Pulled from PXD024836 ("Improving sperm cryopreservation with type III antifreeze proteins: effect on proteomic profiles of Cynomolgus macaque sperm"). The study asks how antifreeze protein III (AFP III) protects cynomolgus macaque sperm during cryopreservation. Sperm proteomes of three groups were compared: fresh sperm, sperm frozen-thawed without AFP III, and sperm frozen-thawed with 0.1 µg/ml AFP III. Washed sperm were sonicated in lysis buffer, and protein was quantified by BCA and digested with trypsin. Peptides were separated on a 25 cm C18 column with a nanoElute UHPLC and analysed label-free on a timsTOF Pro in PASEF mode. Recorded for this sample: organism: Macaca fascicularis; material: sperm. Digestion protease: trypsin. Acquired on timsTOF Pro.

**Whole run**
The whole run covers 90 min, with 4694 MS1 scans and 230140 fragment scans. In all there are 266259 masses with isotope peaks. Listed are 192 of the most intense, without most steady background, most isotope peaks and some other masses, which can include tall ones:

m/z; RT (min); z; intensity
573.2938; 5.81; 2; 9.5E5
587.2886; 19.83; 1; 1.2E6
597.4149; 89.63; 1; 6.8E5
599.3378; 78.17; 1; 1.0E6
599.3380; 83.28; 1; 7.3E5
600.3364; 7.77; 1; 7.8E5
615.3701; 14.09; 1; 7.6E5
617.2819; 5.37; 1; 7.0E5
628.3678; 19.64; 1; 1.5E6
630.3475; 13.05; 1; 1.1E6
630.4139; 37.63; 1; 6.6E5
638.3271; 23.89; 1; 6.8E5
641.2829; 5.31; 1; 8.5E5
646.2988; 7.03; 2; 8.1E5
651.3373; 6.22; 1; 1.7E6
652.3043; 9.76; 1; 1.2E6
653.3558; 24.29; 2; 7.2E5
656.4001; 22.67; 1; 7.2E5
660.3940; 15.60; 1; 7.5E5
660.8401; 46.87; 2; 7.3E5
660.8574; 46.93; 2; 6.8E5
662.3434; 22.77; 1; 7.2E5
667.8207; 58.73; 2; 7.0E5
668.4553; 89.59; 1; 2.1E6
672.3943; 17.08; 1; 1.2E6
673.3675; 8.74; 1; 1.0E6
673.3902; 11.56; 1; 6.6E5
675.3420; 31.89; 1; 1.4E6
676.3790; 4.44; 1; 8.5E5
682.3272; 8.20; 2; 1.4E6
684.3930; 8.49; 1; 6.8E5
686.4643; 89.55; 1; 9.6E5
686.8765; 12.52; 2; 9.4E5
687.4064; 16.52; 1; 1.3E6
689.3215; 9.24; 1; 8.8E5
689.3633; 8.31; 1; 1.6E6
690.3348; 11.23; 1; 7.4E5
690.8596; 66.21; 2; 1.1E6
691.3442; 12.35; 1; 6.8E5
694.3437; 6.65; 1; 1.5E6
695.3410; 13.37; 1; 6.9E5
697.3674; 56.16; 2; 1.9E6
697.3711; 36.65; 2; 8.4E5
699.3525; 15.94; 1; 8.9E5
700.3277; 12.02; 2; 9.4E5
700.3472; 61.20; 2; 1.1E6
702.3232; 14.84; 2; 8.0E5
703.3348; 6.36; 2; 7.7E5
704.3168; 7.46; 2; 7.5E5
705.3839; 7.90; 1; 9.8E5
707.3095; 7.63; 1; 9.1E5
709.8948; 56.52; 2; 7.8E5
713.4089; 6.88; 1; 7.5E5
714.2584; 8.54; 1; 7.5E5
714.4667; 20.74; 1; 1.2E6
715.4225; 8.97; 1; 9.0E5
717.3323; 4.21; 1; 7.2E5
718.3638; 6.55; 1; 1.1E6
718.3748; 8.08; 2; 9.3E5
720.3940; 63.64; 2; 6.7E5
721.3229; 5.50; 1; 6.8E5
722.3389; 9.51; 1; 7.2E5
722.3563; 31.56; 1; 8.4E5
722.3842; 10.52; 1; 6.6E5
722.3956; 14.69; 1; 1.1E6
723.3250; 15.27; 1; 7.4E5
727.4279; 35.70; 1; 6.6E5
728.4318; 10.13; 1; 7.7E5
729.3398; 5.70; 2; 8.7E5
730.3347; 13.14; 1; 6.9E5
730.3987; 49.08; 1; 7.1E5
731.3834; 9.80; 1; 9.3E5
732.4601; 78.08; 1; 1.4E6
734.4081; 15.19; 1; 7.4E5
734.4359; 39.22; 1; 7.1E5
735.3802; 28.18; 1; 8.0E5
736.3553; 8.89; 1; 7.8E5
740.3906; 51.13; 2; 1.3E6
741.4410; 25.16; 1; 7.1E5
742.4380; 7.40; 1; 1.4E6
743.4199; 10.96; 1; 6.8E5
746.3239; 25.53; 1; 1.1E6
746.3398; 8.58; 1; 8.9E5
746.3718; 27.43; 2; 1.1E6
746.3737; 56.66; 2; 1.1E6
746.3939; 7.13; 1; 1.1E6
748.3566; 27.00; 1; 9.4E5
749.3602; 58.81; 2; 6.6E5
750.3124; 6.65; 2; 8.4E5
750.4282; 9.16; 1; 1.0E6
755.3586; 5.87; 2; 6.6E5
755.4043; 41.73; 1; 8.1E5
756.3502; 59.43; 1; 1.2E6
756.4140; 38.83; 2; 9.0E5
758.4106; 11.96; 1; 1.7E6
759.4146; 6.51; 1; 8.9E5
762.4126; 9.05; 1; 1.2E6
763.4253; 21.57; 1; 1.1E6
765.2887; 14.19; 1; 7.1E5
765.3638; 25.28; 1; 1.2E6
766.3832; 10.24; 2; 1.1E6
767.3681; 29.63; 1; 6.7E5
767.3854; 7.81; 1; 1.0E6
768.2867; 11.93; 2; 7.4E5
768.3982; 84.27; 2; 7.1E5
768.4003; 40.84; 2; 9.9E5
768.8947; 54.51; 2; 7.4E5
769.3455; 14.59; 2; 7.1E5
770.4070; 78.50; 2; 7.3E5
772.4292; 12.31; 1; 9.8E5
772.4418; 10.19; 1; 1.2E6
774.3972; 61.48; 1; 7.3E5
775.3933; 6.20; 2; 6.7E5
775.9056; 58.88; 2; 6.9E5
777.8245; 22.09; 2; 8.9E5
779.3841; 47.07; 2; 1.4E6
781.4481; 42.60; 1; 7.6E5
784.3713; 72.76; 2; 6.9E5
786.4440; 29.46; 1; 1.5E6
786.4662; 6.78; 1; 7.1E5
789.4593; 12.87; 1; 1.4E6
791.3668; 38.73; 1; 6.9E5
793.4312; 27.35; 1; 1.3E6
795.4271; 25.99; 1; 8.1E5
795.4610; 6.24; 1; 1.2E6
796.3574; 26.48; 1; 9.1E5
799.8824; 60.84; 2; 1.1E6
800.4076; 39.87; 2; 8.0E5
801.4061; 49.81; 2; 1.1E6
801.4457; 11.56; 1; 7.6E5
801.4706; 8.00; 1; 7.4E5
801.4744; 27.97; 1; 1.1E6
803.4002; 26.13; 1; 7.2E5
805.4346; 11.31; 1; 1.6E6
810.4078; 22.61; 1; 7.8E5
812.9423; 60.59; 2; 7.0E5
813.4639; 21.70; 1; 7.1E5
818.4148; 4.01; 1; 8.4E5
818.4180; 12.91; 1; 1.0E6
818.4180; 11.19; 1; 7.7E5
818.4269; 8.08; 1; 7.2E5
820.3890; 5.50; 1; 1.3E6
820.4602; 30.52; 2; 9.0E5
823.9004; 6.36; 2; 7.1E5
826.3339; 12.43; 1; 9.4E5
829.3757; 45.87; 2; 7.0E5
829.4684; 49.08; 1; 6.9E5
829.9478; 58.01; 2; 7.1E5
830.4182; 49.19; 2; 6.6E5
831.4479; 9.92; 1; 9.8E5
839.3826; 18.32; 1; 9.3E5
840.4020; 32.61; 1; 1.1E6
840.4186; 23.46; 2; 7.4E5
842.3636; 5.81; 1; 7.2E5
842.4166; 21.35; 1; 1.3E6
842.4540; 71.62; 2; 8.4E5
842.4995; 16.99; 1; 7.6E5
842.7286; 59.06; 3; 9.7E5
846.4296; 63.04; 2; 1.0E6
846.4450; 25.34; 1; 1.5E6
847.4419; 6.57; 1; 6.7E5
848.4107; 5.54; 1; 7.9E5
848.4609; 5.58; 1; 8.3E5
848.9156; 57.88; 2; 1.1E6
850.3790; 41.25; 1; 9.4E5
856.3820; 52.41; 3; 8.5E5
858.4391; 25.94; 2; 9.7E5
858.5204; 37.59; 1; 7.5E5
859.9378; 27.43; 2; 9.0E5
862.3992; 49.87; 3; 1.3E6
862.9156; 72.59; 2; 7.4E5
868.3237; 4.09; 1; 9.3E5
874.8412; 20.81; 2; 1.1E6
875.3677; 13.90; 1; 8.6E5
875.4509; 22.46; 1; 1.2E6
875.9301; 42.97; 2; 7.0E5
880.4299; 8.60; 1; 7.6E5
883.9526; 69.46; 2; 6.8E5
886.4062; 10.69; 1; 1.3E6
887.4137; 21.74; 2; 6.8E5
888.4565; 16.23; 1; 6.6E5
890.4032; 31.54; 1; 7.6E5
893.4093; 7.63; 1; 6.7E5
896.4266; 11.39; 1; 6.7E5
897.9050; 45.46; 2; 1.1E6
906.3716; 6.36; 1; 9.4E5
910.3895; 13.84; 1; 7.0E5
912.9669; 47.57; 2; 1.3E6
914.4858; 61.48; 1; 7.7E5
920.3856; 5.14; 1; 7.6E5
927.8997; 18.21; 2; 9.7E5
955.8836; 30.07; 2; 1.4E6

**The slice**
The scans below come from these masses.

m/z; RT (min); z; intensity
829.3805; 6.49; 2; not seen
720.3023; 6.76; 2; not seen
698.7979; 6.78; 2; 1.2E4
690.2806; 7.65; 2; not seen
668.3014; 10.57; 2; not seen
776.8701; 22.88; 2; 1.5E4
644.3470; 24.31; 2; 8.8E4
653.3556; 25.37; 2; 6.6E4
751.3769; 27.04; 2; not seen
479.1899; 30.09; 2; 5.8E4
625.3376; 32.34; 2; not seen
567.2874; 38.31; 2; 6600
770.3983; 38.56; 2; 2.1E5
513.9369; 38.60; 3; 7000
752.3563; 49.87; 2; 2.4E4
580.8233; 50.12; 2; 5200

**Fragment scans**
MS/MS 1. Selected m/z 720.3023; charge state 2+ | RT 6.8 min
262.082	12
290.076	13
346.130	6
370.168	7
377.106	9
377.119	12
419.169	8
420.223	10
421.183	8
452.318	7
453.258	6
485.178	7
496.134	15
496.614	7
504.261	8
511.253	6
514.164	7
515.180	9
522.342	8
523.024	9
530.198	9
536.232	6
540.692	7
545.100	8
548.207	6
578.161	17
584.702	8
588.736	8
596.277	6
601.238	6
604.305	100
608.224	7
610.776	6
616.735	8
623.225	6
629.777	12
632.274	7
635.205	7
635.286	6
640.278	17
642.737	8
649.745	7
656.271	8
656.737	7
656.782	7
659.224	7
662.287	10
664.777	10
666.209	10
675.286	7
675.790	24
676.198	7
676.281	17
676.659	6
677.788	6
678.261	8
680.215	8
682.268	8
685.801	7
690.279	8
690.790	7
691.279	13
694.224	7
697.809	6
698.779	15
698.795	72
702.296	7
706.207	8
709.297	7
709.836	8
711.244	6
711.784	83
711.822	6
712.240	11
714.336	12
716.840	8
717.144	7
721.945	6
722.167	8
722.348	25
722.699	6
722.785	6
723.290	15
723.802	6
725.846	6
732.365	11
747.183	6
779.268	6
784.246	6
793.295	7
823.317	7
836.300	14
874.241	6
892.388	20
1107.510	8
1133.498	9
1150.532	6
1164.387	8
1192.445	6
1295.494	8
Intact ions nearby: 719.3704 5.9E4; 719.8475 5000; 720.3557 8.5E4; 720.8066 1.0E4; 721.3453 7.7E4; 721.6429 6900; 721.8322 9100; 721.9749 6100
Suggested sequence: C(cam)ESK(carb)C(cam)QPSC(cam)LK
Probability: 90%
Matched peaks: 262.082 -> a2; 290.076 -> b2; 377.119 -> b3; 419.169 -> internal SK(carb)C(cam); 420.223 -> y3; 530.198 -> b4-H2O; 548.207 -> b4; 604.305 -> y5; 640.278 -> y10(2+); 711.784 -> p-NH3(2+); 732.365 -> y6; 836.300 -> b6; 892.388 -> y7; 1133.498 -> y9-NH3; 1150.532 -> y9

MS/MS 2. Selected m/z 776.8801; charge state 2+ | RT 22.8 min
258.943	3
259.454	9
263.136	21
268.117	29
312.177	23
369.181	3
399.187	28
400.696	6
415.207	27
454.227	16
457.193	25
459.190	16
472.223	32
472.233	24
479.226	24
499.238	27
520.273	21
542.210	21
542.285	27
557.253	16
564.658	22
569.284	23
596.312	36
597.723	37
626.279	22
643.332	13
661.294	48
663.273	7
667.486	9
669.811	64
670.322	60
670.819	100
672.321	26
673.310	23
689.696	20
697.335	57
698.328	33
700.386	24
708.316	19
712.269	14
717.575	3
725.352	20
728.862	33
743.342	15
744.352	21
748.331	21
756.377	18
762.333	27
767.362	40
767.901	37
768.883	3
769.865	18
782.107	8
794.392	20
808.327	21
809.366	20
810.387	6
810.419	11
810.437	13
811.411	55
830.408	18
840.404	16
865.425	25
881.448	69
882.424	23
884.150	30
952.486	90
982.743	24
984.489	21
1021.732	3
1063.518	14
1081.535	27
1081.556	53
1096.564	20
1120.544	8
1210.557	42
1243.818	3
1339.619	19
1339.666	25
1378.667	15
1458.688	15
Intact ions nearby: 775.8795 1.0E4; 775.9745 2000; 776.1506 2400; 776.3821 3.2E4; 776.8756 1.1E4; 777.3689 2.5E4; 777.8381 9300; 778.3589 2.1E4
Suggested sequence: TLQEEAAIQQEHR
Probability: 99%
Matched peaks: 312.177 -> y2; 454.227 -> b4-H2O; 472.233 -> b4; 569.284 -> y4; 669.811 -> y11(2+); 672.321 -> b6; 697.335 -> y5; 725.352 -> b7-H2O; 743.342 -> b7; 810.419 -> y6; 881.448 -> y7; 952.486 -> y8; 984.489 -> b9; 1063.518 -> y9-H2O; 1081.535 -> y9; 1378.667 -> b12

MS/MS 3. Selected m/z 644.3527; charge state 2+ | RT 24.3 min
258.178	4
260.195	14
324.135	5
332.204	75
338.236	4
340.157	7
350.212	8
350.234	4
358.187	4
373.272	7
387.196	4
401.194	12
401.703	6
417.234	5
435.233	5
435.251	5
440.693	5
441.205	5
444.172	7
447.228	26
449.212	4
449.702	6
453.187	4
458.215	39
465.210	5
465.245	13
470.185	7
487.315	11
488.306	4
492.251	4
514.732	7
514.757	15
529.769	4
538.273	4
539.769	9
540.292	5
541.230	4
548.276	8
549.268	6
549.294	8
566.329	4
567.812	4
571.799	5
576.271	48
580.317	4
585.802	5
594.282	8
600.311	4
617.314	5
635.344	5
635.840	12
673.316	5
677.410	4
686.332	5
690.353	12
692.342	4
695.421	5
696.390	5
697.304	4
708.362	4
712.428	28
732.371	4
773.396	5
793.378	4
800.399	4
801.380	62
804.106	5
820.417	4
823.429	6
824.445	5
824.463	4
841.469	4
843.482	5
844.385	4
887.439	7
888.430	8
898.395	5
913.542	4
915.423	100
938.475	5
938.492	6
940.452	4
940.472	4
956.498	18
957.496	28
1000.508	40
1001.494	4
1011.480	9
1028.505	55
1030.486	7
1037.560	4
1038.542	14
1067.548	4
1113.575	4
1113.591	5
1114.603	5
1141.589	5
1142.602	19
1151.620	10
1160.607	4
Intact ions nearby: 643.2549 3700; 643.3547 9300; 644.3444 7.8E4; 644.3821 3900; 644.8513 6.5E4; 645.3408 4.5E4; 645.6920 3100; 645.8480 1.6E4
Suggested sequence: HLVD(-h2o)EPQNLIK
Probability: 60%
Alternatives: HLVDE(-h2o)PQNLIK (confidence 5%)
Too few site-determining ions to place the modification firmly.
Matched peaks (best match): 260.195 -> y2; 332.204 -> b3-H2O; 340.157 -> internal PQN; 350.212 -> b3; 401.194 -> b7(2+); 447.228 -> b4; 449.212 -> b8-H2O(2+); 449.702 -> b8-NH3(2+); 458.215 -> b8(2+); 487.315 -> y4; 514.757 -> b9(2+); 548.276 -> a5; 576.271 -> b5; 635.344 -> p-H2O(2+); 635.840 -> p-NH3(2+); 712.428 -> y6; 801.380 -> b7; 824.445 -> y7-NH3; 841.469 -> y7; 898.395 -> b8-NH3; 915.423 -> b8; 938.492 -> y8; 1000.508 -> a9; 1011.480 -> b9-NH3; 1028.505 -> b9; 1037.560 -> y9; 1113.591 -> a10; 1114.603 -> a10 iso1; 1141.589 -> b10

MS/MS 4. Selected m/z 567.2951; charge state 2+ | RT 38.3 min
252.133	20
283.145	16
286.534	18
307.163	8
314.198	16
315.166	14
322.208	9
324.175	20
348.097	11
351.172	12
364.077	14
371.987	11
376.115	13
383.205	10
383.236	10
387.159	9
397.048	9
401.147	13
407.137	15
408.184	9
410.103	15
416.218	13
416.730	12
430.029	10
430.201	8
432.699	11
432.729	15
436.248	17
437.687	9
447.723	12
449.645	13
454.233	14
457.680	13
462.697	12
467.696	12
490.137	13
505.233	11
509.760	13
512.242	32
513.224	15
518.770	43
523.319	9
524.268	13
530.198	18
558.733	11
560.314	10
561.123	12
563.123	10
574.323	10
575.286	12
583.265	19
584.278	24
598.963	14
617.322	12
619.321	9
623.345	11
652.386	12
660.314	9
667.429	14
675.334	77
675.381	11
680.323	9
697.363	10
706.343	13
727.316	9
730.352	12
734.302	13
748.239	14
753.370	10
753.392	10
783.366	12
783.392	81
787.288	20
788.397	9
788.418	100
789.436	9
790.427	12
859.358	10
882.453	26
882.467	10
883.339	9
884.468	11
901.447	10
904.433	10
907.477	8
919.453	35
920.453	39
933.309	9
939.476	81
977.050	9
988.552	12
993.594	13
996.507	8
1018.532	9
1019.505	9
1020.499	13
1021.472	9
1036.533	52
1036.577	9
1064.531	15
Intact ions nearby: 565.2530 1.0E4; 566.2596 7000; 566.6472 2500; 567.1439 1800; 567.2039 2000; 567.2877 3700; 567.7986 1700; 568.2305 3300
Suggested sequence: PPGVSIASYSR
Probability: 99%
Matched peaks: 252.133 -> b3; 408.184 -> y3-NH3; 432.729 -> y8-H2O(2+); 509.760 -> y10-H2O(2+); 512.242 -> y4; 518.770 -> y10(2+); 783.392 -> y7; 882.467 -> y8; 939.476 -> y9; 1018.532 -> y10-H2O; 1019.505 -> y10-NH3; 1036.533 -> y10

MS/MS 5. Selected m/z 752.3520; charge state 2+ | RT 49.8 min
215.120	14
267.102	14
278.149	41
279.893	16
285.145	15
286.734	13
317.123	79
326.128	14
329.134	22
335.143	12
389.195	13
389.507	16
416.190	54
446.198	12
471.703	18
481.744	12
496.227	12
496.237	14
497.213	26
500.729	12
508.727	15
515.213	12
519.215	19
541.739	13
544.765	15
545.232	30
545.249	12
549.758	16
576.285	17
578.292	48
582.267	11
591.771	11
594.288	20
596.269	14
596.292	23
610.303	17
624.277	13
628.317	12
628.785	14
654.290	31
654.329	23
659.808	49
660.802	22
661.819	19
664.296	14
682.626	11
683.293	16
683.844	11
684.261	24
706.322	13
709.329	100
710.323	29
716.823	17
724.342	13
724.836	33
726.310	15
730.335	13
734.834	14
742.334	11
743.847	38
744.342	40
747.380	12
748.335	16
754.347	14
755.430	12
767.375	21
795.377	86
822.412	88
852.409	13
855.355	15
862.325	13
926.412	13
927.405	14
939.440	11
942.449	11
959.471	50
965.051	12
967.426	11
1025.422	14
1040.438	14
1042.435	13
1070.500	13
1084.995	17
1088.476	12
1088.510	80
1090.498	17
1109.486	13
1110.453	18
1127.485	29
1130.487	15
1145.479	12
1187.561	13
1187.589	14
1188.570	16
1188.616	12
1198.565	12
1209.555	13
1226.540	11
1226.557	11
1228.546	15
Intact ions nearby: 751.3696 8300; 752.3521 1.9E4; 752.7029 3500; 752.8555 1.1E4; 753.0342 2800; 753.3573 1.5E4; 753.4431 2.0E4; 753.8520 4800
Suggested sequence: GQMVEHLMNSVMK
Probability: 99%
Matched peaks: 278.149 -> y2; 317.123 -> b3; 389.195 -> b7-H2O(2+); 416.190 -> b4; 446.198 -> internal LMNS; 496.227 -> internal HLMN; 497.213 -> internal MVEH; 544.765 -> y9(2+); 545.232 -> b5; 578.292 -> y5; 594.288 -> y10(2+); 659.808 -> y11(2+); 664.296 -> b6-H2O; 709.329 -> y6; 743.847 -> p-NH3(2+); 744.342 -> p-NH3(2+) iso1; 767.375 -> a7; 795.377 -> b7; 822.412 -> y7; 926.412 -> b8; 942.449 -> y8-NH3; 959.471 -> y8; 1040.438 -> b9; 1070.500 -> y9-H2O; 1088.510 -> y9; 1109.486 -> b10-H2O; 1110.453 -> b10-NH3; 1127.485 -> b10; 1187.589 -> y10; 1198.565 -> a11; 1209.555 -> b11-NH3; 1226.557 -> b11

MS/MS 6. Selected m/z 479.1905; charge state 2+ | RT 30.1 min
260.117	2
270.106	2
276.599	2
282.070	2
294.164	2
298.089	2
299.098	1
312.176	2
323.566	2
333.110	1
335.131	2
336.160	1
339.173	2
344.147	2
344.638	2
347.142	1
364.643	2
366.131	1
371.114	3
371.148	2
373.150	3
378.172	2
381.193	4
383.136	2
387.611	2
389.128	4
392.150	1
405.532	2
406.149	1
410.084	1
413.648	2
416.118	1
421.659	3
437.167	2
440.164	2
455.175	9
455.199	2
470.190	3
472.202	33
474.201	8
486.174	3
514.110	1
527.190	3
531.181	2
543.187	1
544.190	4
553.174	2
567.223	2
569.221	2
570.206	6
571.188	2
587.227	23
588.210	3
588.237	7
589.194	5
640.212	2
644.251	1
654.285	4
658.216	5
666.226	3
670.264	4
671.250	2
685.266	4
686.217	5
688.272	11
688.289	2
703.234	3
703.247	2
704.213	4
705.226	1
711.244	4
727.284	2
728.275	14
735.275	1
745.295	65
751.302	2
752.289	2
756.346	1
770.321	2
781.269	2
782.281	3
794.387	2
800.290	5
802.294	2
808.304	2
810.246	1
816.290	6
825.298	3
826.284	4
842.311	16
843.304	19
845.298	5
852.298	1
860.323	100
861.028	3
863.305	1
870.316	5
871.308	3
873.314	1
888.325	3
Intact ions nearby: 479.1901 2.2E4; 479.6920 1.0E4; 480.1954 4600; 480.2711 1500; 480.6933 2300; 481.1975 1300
Suggested sequence: PDGTDC(cam)HR
Probability: 99%
Matched peaks: 270.106 -> b3; 294.164 -> y2-H2O; 312.176 -> y2; 344.638 -> y5(2+); 364.643 -> y6-NH3(2+); 371.148 -> b4; 373.150 -> y6(2+); 383.136 -> b7-H2O(2+); 389.128 -> internal DGTD; 421.659 -> y7-H2O(2+); 455.175 -> y3-NH3; 470.190 -> p-H2O(2+); 472.202 -> y3; 486.174 -> b5; 569.221 -> y4-H2O; 570.206 -> y4-NH3; 587.227 -> y4; 670.264 -> y5-H2O; 671.250 -> y5-NH3; 688.289 -> y5; 727.284 -> y6-H2O; 728.275 -> y6-NH3; 745.295 -> y6; 842.311 -> y7-H2O; 843.304 -> y7-NH3; 860.323 -> y7

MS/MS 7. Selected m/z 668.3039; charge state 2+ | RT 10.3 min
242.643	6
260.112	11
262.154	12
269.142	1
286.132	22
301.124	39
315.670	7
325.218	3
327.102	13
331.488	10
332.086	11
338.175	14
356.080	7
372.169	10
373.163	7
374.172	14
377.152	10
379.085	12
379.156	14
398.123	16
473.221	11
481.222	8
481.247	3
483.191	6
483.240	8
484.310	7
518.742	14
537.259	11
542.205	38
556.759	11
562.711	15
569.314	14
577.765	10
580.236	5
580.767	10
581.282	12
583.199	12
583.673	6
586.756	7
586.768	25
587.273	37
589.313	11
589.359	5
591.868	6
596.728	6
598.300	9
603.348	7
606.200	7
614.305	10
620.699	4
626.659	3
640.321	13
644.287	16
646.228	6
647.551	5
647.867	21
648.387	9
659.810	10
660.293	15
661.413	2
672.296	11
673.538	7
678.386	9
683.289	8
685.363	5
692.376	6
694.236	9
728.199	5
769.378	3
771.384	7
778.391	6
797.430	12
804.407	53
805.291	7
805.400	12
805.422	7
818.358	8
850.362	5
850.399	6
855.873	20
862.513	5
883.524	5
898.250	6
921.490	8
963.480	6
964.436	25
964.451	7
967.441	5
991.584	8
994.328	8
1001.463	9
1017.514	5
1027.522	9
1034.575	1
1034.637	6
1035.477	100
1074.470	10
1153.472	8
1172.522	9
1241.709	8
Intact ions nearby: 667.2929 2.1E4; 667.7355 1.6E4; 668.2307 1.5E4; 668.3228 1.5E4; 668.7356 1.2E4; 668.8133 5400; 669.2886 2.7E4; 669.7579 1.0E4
Suggested sequence: YHAC(cam)GGSLLN(deam)SR
Probability: 95%
Matched peaks: 262.154 -> y2; 301.124 -> b2; 372.169 -> b3; 577.765 -> y11-H2O(2+); 586.768 -> y11(2+); 603.348 -> y5; 646.228 -> b6; 804.407 -> y8; 964.451 -> y9; 1035.477 -> y10; 1074.470 -> b10; 1172.522 -> y11

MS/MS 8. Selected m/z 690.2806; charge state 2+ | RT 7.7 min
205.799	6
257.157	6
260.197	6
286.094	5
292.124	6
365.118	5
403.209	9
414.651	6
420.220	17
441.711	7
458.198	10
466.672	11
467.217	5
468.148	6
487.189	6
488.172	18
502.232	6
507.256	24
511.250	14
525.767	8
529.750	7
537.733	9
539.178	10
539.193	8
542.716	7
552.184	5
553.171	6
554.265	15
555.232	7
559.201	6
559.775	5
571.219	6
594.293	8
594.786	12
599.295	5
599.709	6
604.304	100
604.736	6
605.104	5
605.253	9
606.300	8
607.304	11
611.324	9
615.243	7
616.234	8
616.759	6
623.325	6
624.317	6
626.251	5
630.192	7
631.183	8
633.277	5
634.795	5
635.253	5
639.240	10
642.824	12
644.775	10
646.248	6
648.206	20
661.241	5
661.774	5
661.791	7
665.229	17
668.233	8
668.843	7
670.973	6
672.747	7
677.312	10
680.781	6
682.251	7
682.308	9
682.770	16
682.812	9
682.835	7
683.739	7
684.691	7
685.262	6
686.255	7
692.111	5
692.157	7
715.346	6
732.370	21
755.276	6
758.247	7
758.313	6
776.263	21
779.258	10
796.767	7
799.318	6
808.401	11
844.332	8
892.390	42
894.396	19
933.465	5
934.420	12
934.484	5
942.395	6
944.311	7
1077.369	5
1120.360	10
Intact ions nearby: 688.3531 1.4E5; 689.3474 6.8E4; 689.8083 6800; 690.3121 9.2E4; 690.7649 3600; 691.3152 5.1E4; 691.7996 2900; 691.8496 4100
Compared with scan 1, this peptide measures about 60.04 Da lighter. Shared peaks include scan 1's y3, y5, y6 and y7. Shifted by that mass: scan 1's b4 to 488.172, b6 to 776.263.
Suggested sequence: C(pyrocam)ESKC(cam)QPSC(cam)LK
Probability: 75%
Matched peaks: 260.197 -> y2; 420.220 -> y3; 488.172 -> b4; 502.232 -> y8-NH3(2+); 507.256 -> y4; 552.184 -> b9-NH3(2+); 554.265 -> y9(2+); 604.304 -> y5; 630.192 -> b5-H2O; 631.183 -> b5-NH3; 648.206 -> b5; 715.346 -> y6-NH3; 732.370 -> y6; 758.247 -> b6-H2O; 776.263 -> b6; 892.390 -> y7; 1120.360 -> b9

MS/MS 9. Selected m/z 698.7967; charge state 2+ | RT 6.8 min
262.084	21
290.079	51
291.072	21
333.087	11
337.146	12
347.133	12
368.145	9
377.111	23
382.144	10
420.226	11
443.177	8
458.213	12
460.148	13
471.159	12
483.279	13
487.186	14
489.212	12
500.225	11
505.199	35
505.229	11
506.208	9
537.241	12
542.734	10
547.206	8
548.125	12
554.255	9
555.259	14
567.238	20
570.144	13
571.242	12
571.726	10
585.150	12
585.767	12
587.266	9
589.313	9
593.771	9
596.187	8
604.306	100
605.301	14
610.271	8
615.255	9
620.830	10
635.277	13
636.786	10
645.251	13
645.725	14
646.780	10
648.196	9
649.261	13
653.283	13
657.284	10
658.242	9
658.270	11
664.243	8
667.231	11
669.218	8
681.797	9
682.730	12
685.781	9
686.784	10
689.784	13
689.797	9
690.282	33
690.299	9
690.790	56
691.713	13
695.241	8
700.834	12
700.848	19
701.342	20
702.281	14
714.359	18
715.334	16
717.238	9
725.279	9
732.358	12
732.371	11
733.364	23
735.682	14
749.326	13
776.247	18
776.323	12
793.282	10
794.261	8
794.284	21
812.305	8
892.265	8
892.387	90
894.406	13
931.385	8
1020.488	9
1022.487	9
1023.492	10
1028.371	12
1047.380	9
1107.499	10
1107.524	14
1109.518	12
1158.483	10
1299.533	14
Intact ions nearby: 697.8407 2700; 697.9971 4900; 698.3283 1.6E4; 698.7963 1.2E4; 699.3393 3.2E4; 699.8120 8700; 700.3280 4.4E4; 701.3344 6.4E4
Against scan 1, this peptide measures about 43.01 Da lighter. The peaks in common include that scan's b2, b3, y3, y5, y6 and y7. Moved by the same mass: that scan's b4 to 505.199, b6 to 793.282, y9 to 1107.524.
Suggested sequence: C(cam)ESKC(cam)QPSC(cam)LK
Probability: 99%
Matched peaks: 262.084 -> a2; 290.079 -> b2; 377.111 -> b3; 420.226 -> y3; 487.186 -> b4-H2O; 505.199 -> b4; 554.255 -> y9(2+); 604.306 -> y5; 610.271 -> y10-NH3(2+); 648.196 -> b5-NH3; 689.797 -> p-H2O(2+); 690.299 -> p-NH3(2+); 714.359 -> y6-H2O; 715.334 -> y6-NH3; 732.371 -> y6; 793.282 -> b6; 892.387 -> y7; 1020.488 -> y8; 1107.524 -> y9

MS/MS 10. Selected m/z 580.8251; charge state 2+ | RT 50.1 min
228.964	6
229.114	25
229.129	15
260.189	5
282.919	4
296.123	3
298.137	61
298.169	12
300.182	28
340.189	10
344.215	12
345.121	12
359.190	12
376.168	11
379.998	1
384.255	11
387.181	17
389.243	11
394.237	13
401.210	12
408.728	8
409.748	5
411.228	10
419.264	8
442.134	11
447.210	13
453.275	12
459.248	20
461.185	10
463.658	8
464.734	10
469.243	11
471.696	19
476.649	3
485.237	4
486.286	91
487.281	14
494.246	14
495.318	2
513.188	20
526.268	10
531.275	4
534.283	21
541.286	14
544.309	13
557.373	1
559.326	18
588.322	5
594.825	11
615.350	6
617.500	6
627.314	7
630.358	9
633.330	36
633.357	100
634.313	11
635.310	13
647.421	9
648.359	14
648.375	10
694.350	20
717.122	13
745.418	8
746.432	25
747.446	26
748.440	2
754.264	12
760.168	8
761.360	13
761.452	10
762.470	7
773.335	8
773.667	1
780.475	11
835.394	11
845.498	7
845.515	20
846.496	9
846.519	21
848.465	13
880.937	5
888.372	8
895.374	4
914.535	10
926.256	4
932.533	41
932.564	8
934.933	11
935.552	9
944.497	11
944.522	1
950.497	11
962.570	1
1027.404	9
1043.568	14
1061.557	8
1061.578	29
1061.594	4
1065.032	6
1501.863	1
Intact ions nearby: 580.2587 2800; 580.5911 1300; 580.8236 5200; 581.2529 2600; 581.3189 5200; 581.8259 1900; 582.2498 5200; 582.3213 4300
Suggested sequence: VESVLFPELK
Probability: 99%
Matched peaks: 229.114 -> b2; 298.137 -> b3-H2O; 389.243 -> y3; 486.286 -> y4; 615.350 -> y5-H2O; 633.357 -> y5; 746.432 -> y6; 845.515 -> y7; 846.519 -> y7 iso1; 914.535 -> y8-H2O; 932.533 -> y8; 1043.568 -> y9-H2O; 1061.594 -> y9

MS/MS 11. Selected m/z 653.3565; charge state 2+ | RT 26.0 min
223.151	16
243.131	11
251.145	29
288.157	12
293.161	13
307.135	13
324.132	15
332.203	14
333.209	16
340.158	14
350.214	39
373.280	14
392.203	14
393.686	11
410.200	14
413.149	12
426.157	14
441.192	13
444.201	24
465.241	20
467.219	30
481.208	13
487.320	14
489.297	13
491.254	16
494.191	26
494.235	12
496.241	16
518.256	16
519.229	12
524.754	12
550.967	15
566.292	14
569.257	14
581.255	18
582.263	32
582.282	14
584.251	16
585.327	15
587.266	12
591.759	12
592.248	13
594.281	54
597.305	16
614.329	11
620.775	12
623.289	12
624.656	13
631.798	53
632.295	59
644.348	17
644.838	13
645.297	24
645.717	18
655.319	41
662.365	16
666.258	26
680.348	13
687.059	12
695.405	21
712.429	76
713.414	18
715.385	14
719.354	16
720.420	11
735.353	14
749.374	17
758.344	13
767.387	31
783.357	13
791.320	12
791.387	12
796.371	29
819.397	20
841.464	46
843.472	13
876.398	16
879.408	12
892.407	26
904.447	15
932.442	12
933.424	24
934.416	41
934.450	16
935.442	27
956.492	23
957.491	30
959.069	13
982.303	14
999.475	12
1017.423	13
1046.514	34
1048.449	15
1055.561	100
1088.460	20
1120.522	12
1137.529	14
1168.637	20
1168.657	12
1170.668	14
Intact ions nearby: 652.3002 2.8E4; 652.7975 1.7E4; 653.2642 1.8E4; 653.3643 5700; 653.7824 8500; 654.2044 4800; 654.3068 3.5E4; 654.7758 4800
Suggested sequence: HLVDEPQNLIK
Probability: 99%
Matched peaks: 223.151 -> a2; 251.145 -> b2; 332.203 -> b3-H2O; 340.158 -> internal PQN; 350.214 -> b3; 373.280 -> y3; 410.200 -> b7(2+); 441.192 -> internal VDEP; 465.241 -> b4; 467.219 -> b8(2+); 487.320 -> y4; 594.281 -> b5; 644.348 -> p-H2O(2+); 644.838 -> p-NH3(2+); 695.405 -> y6-NH3; 712.429 -> y6; 819.397 -> b7; 841.464 -> y7; 933.424 -> b8; 956.492 -> y8; 1046.514 -> b9; 1055.561 -> y9; 1168.657 -> y10

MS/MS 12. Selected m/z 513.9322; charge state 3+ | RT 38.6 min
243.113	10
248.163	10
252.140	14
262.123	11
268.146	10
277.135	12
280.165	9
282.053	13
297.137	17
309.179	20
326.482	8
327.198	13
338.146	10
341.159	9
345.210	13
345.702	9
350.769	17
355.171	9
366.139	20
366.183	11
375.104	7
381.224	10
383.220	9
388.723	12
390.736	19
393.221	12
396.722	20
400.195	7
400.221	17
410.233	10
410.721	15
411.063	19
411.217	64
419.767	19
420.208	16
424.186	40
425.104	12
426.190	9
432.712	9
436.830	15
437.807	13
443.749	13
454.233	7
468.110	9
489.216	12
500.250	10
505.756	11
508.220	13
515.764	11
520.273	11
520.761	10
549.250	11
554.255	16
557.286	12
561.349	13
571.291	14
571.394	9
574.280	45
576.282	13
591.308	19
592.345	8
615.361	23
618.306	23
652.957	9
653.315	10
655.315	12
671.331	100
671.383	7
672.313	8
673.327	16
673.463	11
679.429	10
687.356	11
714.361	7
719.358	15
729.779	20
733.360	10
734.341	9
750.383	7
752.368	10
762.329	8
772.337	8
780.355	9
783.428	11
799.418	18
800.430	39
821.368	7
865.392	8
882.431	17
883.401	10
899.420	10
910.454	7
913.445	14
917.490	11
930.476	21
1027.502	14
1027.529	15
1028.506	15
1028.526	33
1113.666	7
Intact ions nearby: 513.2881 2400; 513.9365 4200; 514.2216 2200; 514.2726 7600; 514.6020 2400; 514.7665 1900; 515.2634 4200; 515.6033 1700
Suggested sequence: NVWIPMKPYYTK
Probability: 99%
Matched peaks: 248.163 -> y2; 400.195 -> b3; 400.221 -> y6(2+); 411.217 -> y3; 424.186 -> internal PYY; 505.756 -> y8-NH3(2+); 574.280 -> y4; 671.331 -> y5; 913.445 -> y7-NH3; 930.476 -> y7; 1027.529 -> y8

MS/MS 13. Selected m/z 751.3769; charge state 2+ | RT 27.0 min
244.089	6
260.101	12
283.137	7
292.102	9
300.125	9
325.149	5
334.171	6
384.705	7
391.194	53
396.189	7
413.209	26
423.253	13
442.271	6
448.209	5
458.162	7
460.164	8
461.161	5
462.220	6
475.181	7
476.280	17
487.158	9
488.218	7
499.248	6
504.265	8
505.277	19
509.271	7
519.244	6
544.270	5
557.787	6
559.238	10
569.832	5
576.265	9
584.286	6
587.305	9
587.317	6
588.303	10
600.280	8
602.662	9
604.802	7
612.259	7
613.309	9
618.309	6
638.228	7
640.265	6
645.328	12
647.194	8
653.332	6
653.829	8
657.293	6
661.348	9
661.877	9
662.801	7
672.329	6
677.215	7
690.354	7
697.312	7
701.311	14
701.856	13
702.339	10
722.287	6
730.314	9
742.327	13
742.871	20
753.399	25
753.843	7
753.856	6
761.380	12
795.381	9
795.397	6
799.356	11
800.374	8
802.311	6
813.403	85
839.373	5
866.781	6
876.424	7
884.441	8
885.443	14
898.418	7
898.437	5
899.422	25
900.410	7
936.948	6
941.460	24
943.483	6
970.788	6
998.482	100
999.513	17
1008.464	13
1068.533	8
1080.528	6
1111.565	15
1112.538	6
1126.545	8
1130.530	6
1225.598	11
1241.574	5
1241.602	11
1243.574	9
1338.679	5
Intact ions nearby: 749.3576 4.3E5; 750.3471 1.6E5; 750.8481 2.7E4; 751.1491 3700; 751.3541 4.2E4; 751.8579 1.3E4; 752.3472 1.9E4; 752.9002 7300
Suggested sequence: YLNLGGAPEGPAGTGK
Probability: 99%
Matched peaks: 283.137 -> internal GGAP; 391.194 -> b3; 544.270 -> b5-NH3; 587.305 -> y7; 613.309 -> y14(2+); 672.329 -> b7-NH3; 742.871 -> p-NH3(2+); 795.397 -> y9-H2O; 813.403 -> y9; 884.441 -> y10; 898.418 -> b9-NH3; 941.460 -> y11; 998.482 -> y12; 1111.565 -> y13; 1225.598 -> y14; 1338.679 -> y15

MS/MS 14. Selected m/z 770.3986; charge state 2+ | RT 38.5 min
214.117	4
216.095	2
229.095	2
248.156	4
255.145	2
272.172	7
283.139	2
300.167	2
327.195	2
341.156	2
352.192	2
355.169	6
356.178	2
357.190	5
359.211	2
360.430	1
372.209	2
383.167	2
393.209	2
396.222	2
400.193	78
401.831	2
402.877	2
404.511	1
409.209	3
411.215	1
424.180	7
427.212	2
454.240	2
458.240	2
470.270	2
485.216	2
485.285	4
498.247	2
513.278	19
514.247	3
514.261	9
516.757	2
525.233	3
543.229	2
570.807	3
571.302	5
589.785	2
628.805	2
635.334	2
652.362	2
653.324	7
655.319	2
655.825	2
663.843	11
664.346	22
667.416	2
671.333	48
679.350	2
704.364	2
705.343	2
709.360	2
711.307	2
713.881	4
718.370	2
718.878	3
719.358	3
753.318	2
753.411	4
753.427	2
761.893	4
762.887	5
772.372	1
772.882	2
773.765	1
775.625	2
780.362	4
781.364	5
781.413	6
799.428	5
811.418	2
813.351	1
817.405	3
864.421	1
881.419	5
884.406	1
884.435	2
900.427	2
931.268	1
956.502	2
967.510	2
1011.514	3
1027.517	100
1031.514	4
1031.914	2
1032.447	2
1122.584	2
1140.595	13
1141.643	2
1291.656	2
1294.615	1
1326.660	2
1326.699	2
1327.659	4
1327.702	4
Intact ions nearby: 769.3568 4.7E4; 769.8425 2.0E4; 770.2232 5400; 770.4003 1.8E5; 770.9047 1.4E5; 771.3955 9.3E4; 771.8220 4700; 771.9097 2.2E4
The same neutral mass as scan 12, at another charge and at about the same time. The peaks in common include that scan's b3, y2, y3, y5 and y8.
Suggested sequence: NVWIPMKPYYTK
Probability: 99%
Matched peaks: 214.117 -> b2; 248.156 -> y2; 272.172 -> internal WI-CO; 300.167 -> internal WI; 357.190 -> internal PMK; 383.167 -> b3-NH3; 393.209 -> y3-H2O; 400.193 -> b3; 411.215 -> y3; 424.180 -> internal PYY; 454.240 -> internal PMKP; 485.285 -> a4; 513.278 -> b4; 514.261 -> y8(2+); 525.233 -> internal PYYT; 570.807 -> y9(2+); 653.324 -> y5-H2O; 663.843 -> y10(2+); 671.333 -> y5; 704.364 -> y11-H2O(2+); 761.893 -> p-NH3(2+); 780.362 -> internal PMKPYY; 781.413 -> y6-H2O; 799.428 -> y6; 1027.517 -> y8; 1122.584 -> y9-H2O; 1140.595 -> y9

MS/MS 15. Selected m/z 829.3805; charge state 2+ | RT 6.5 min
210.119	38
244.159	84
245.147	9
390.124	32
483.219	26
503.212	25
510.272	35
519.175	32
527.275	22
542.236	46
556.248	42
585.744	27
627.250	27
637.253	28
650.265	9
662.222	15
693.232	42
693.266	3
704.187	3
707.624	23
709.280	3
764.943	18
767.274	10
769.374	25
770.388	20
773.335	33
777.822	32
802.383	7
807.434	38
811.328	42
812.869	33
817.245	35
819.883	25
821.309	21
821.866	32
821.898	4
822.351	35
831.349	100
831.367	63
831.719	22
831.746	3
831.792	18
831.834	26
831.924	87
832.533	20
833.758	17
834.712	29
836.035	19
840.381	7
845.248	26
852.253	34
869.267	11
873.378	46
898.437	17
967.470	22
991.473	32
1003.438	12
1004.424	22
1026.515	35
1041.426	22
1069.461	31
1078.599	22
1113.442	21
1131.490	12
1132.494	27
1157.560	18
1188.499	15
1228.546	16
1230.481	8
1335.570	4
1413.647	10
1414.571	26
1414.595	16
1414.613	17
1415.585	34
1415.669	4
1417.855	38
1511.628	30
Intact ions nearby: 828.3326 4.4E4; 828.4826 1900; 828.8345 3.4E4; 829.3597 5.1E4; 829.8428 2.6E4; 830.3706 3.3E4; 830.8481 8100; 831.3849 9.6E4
Suggested sequence: LMEEEKENQPADPK
Probability: 90%
Matched peaks: 503.212 -> b4; 527.275 -> y5; 769.374 -> y7; 898.437 -> y8; 1003.438 -> b8; 1026.515 -> y9; 1131.490 -> b9; 1228.546 -> b10; 1413.647 -> y12; 1414.613 -> b12

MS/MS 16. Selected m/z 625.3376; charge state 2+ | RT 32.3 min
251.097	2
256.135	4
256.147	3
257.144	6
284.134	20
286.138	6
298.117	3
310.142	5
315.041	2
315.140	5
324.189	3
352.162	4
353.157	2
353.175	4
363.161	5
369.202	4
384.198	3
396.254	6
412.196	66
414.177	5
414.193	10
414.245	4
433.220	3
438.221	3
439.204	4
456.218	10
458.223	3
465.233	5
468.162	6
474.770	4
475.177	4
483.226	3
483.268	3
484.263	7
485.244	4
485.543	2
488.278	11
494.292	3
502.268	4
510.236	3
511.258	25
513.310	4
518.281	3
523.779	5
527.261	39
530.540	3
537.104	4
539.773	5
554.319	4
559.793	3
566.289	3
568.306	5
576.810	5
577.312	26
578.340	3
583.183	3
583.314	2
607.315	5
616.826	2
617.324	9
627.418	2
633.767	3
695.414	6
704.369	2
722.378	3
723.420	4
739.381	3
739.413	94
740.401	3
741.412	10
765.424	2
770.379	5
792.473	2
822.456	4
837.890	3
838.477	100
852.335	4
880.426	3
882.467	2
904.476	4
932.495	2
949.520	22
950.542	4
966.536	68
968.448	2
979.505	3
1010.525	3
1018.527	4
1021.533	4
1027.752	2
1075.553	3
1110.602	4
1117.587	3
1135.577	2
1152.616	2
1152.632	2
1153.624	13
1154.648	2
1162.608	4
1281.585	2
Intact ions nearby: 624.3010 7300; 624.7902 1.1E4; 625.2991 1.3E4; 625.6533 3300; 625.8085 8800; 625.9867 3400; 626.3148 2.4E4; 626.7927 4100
Suggested sequence: PWQVLVASHGR
Probability: 99%
Matched peaks: 256.147 -> a2; 284.134 -> b2; 315.140 -> internal WQ; 352.162 -> y3-NH3; 369.202 -> y3; 384.198 -> a3; 412.196 -> b3; 438.221 -> y4-H2O; 439.204 -> y4-NH3; 456.218 -> y4; 474.770 -> y9-H2O(2+); 483.268 -> a4; 510.236 -> y5-NH3; 511.258 -> b4; 527.261 -> y5; 568.306 -> y10-NH3(2+); 576.810 -> y10(2+); 607.315 -> b5-NH3; 616.826 -> p-NH3(2+); 695.414 -> a6; 722.378 -> y7-NH3; 723.420 -> b6; 739.413 -> y7; 838.477 -> y8; 949.520 -> y9-NH3; 966.536 -> y9; 1018.527 -> b9; 1075.553 -> b10; 1135.577 -> y10-NH3; 1152.632 -> y10

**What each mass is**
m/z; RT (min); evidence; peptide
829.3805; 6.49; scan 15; LMEEEKENQPADPK
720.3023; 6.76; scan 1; C(cam)ESK(carb)C(cam)QPSC(cam)LK
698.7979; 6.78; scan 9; C(cam)ESKC(cam)QPSC(cam)LK
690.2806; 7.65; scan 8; C(pyrocam)ESKC(cam)QPSC(cam)LK (uncertain)
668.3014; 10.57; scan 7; YHAC(cam)GGSLLN(deam)SR
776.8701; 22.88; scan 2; TLQEEAAIQQEHR
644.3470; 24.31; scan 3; HLVD(-h2o)EPQNLIK (uncertain)
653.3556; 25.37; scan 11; HLVDEPQNLIK
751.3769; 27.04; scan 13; YLNLGGAPEGPAGTGK
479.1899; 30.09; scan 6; PDGTDC(cam)HR
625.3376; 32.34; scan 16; PWQVLVASHGR
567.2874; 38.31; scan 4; PPGVSIASYSR
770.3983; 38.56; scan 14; NVWIPMKPYYTK
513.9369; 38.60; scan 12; NVWIPMKPYYTK
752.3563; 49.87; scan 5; GQMVEHLMNSVMK
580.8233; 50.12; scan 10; VESVLFPELK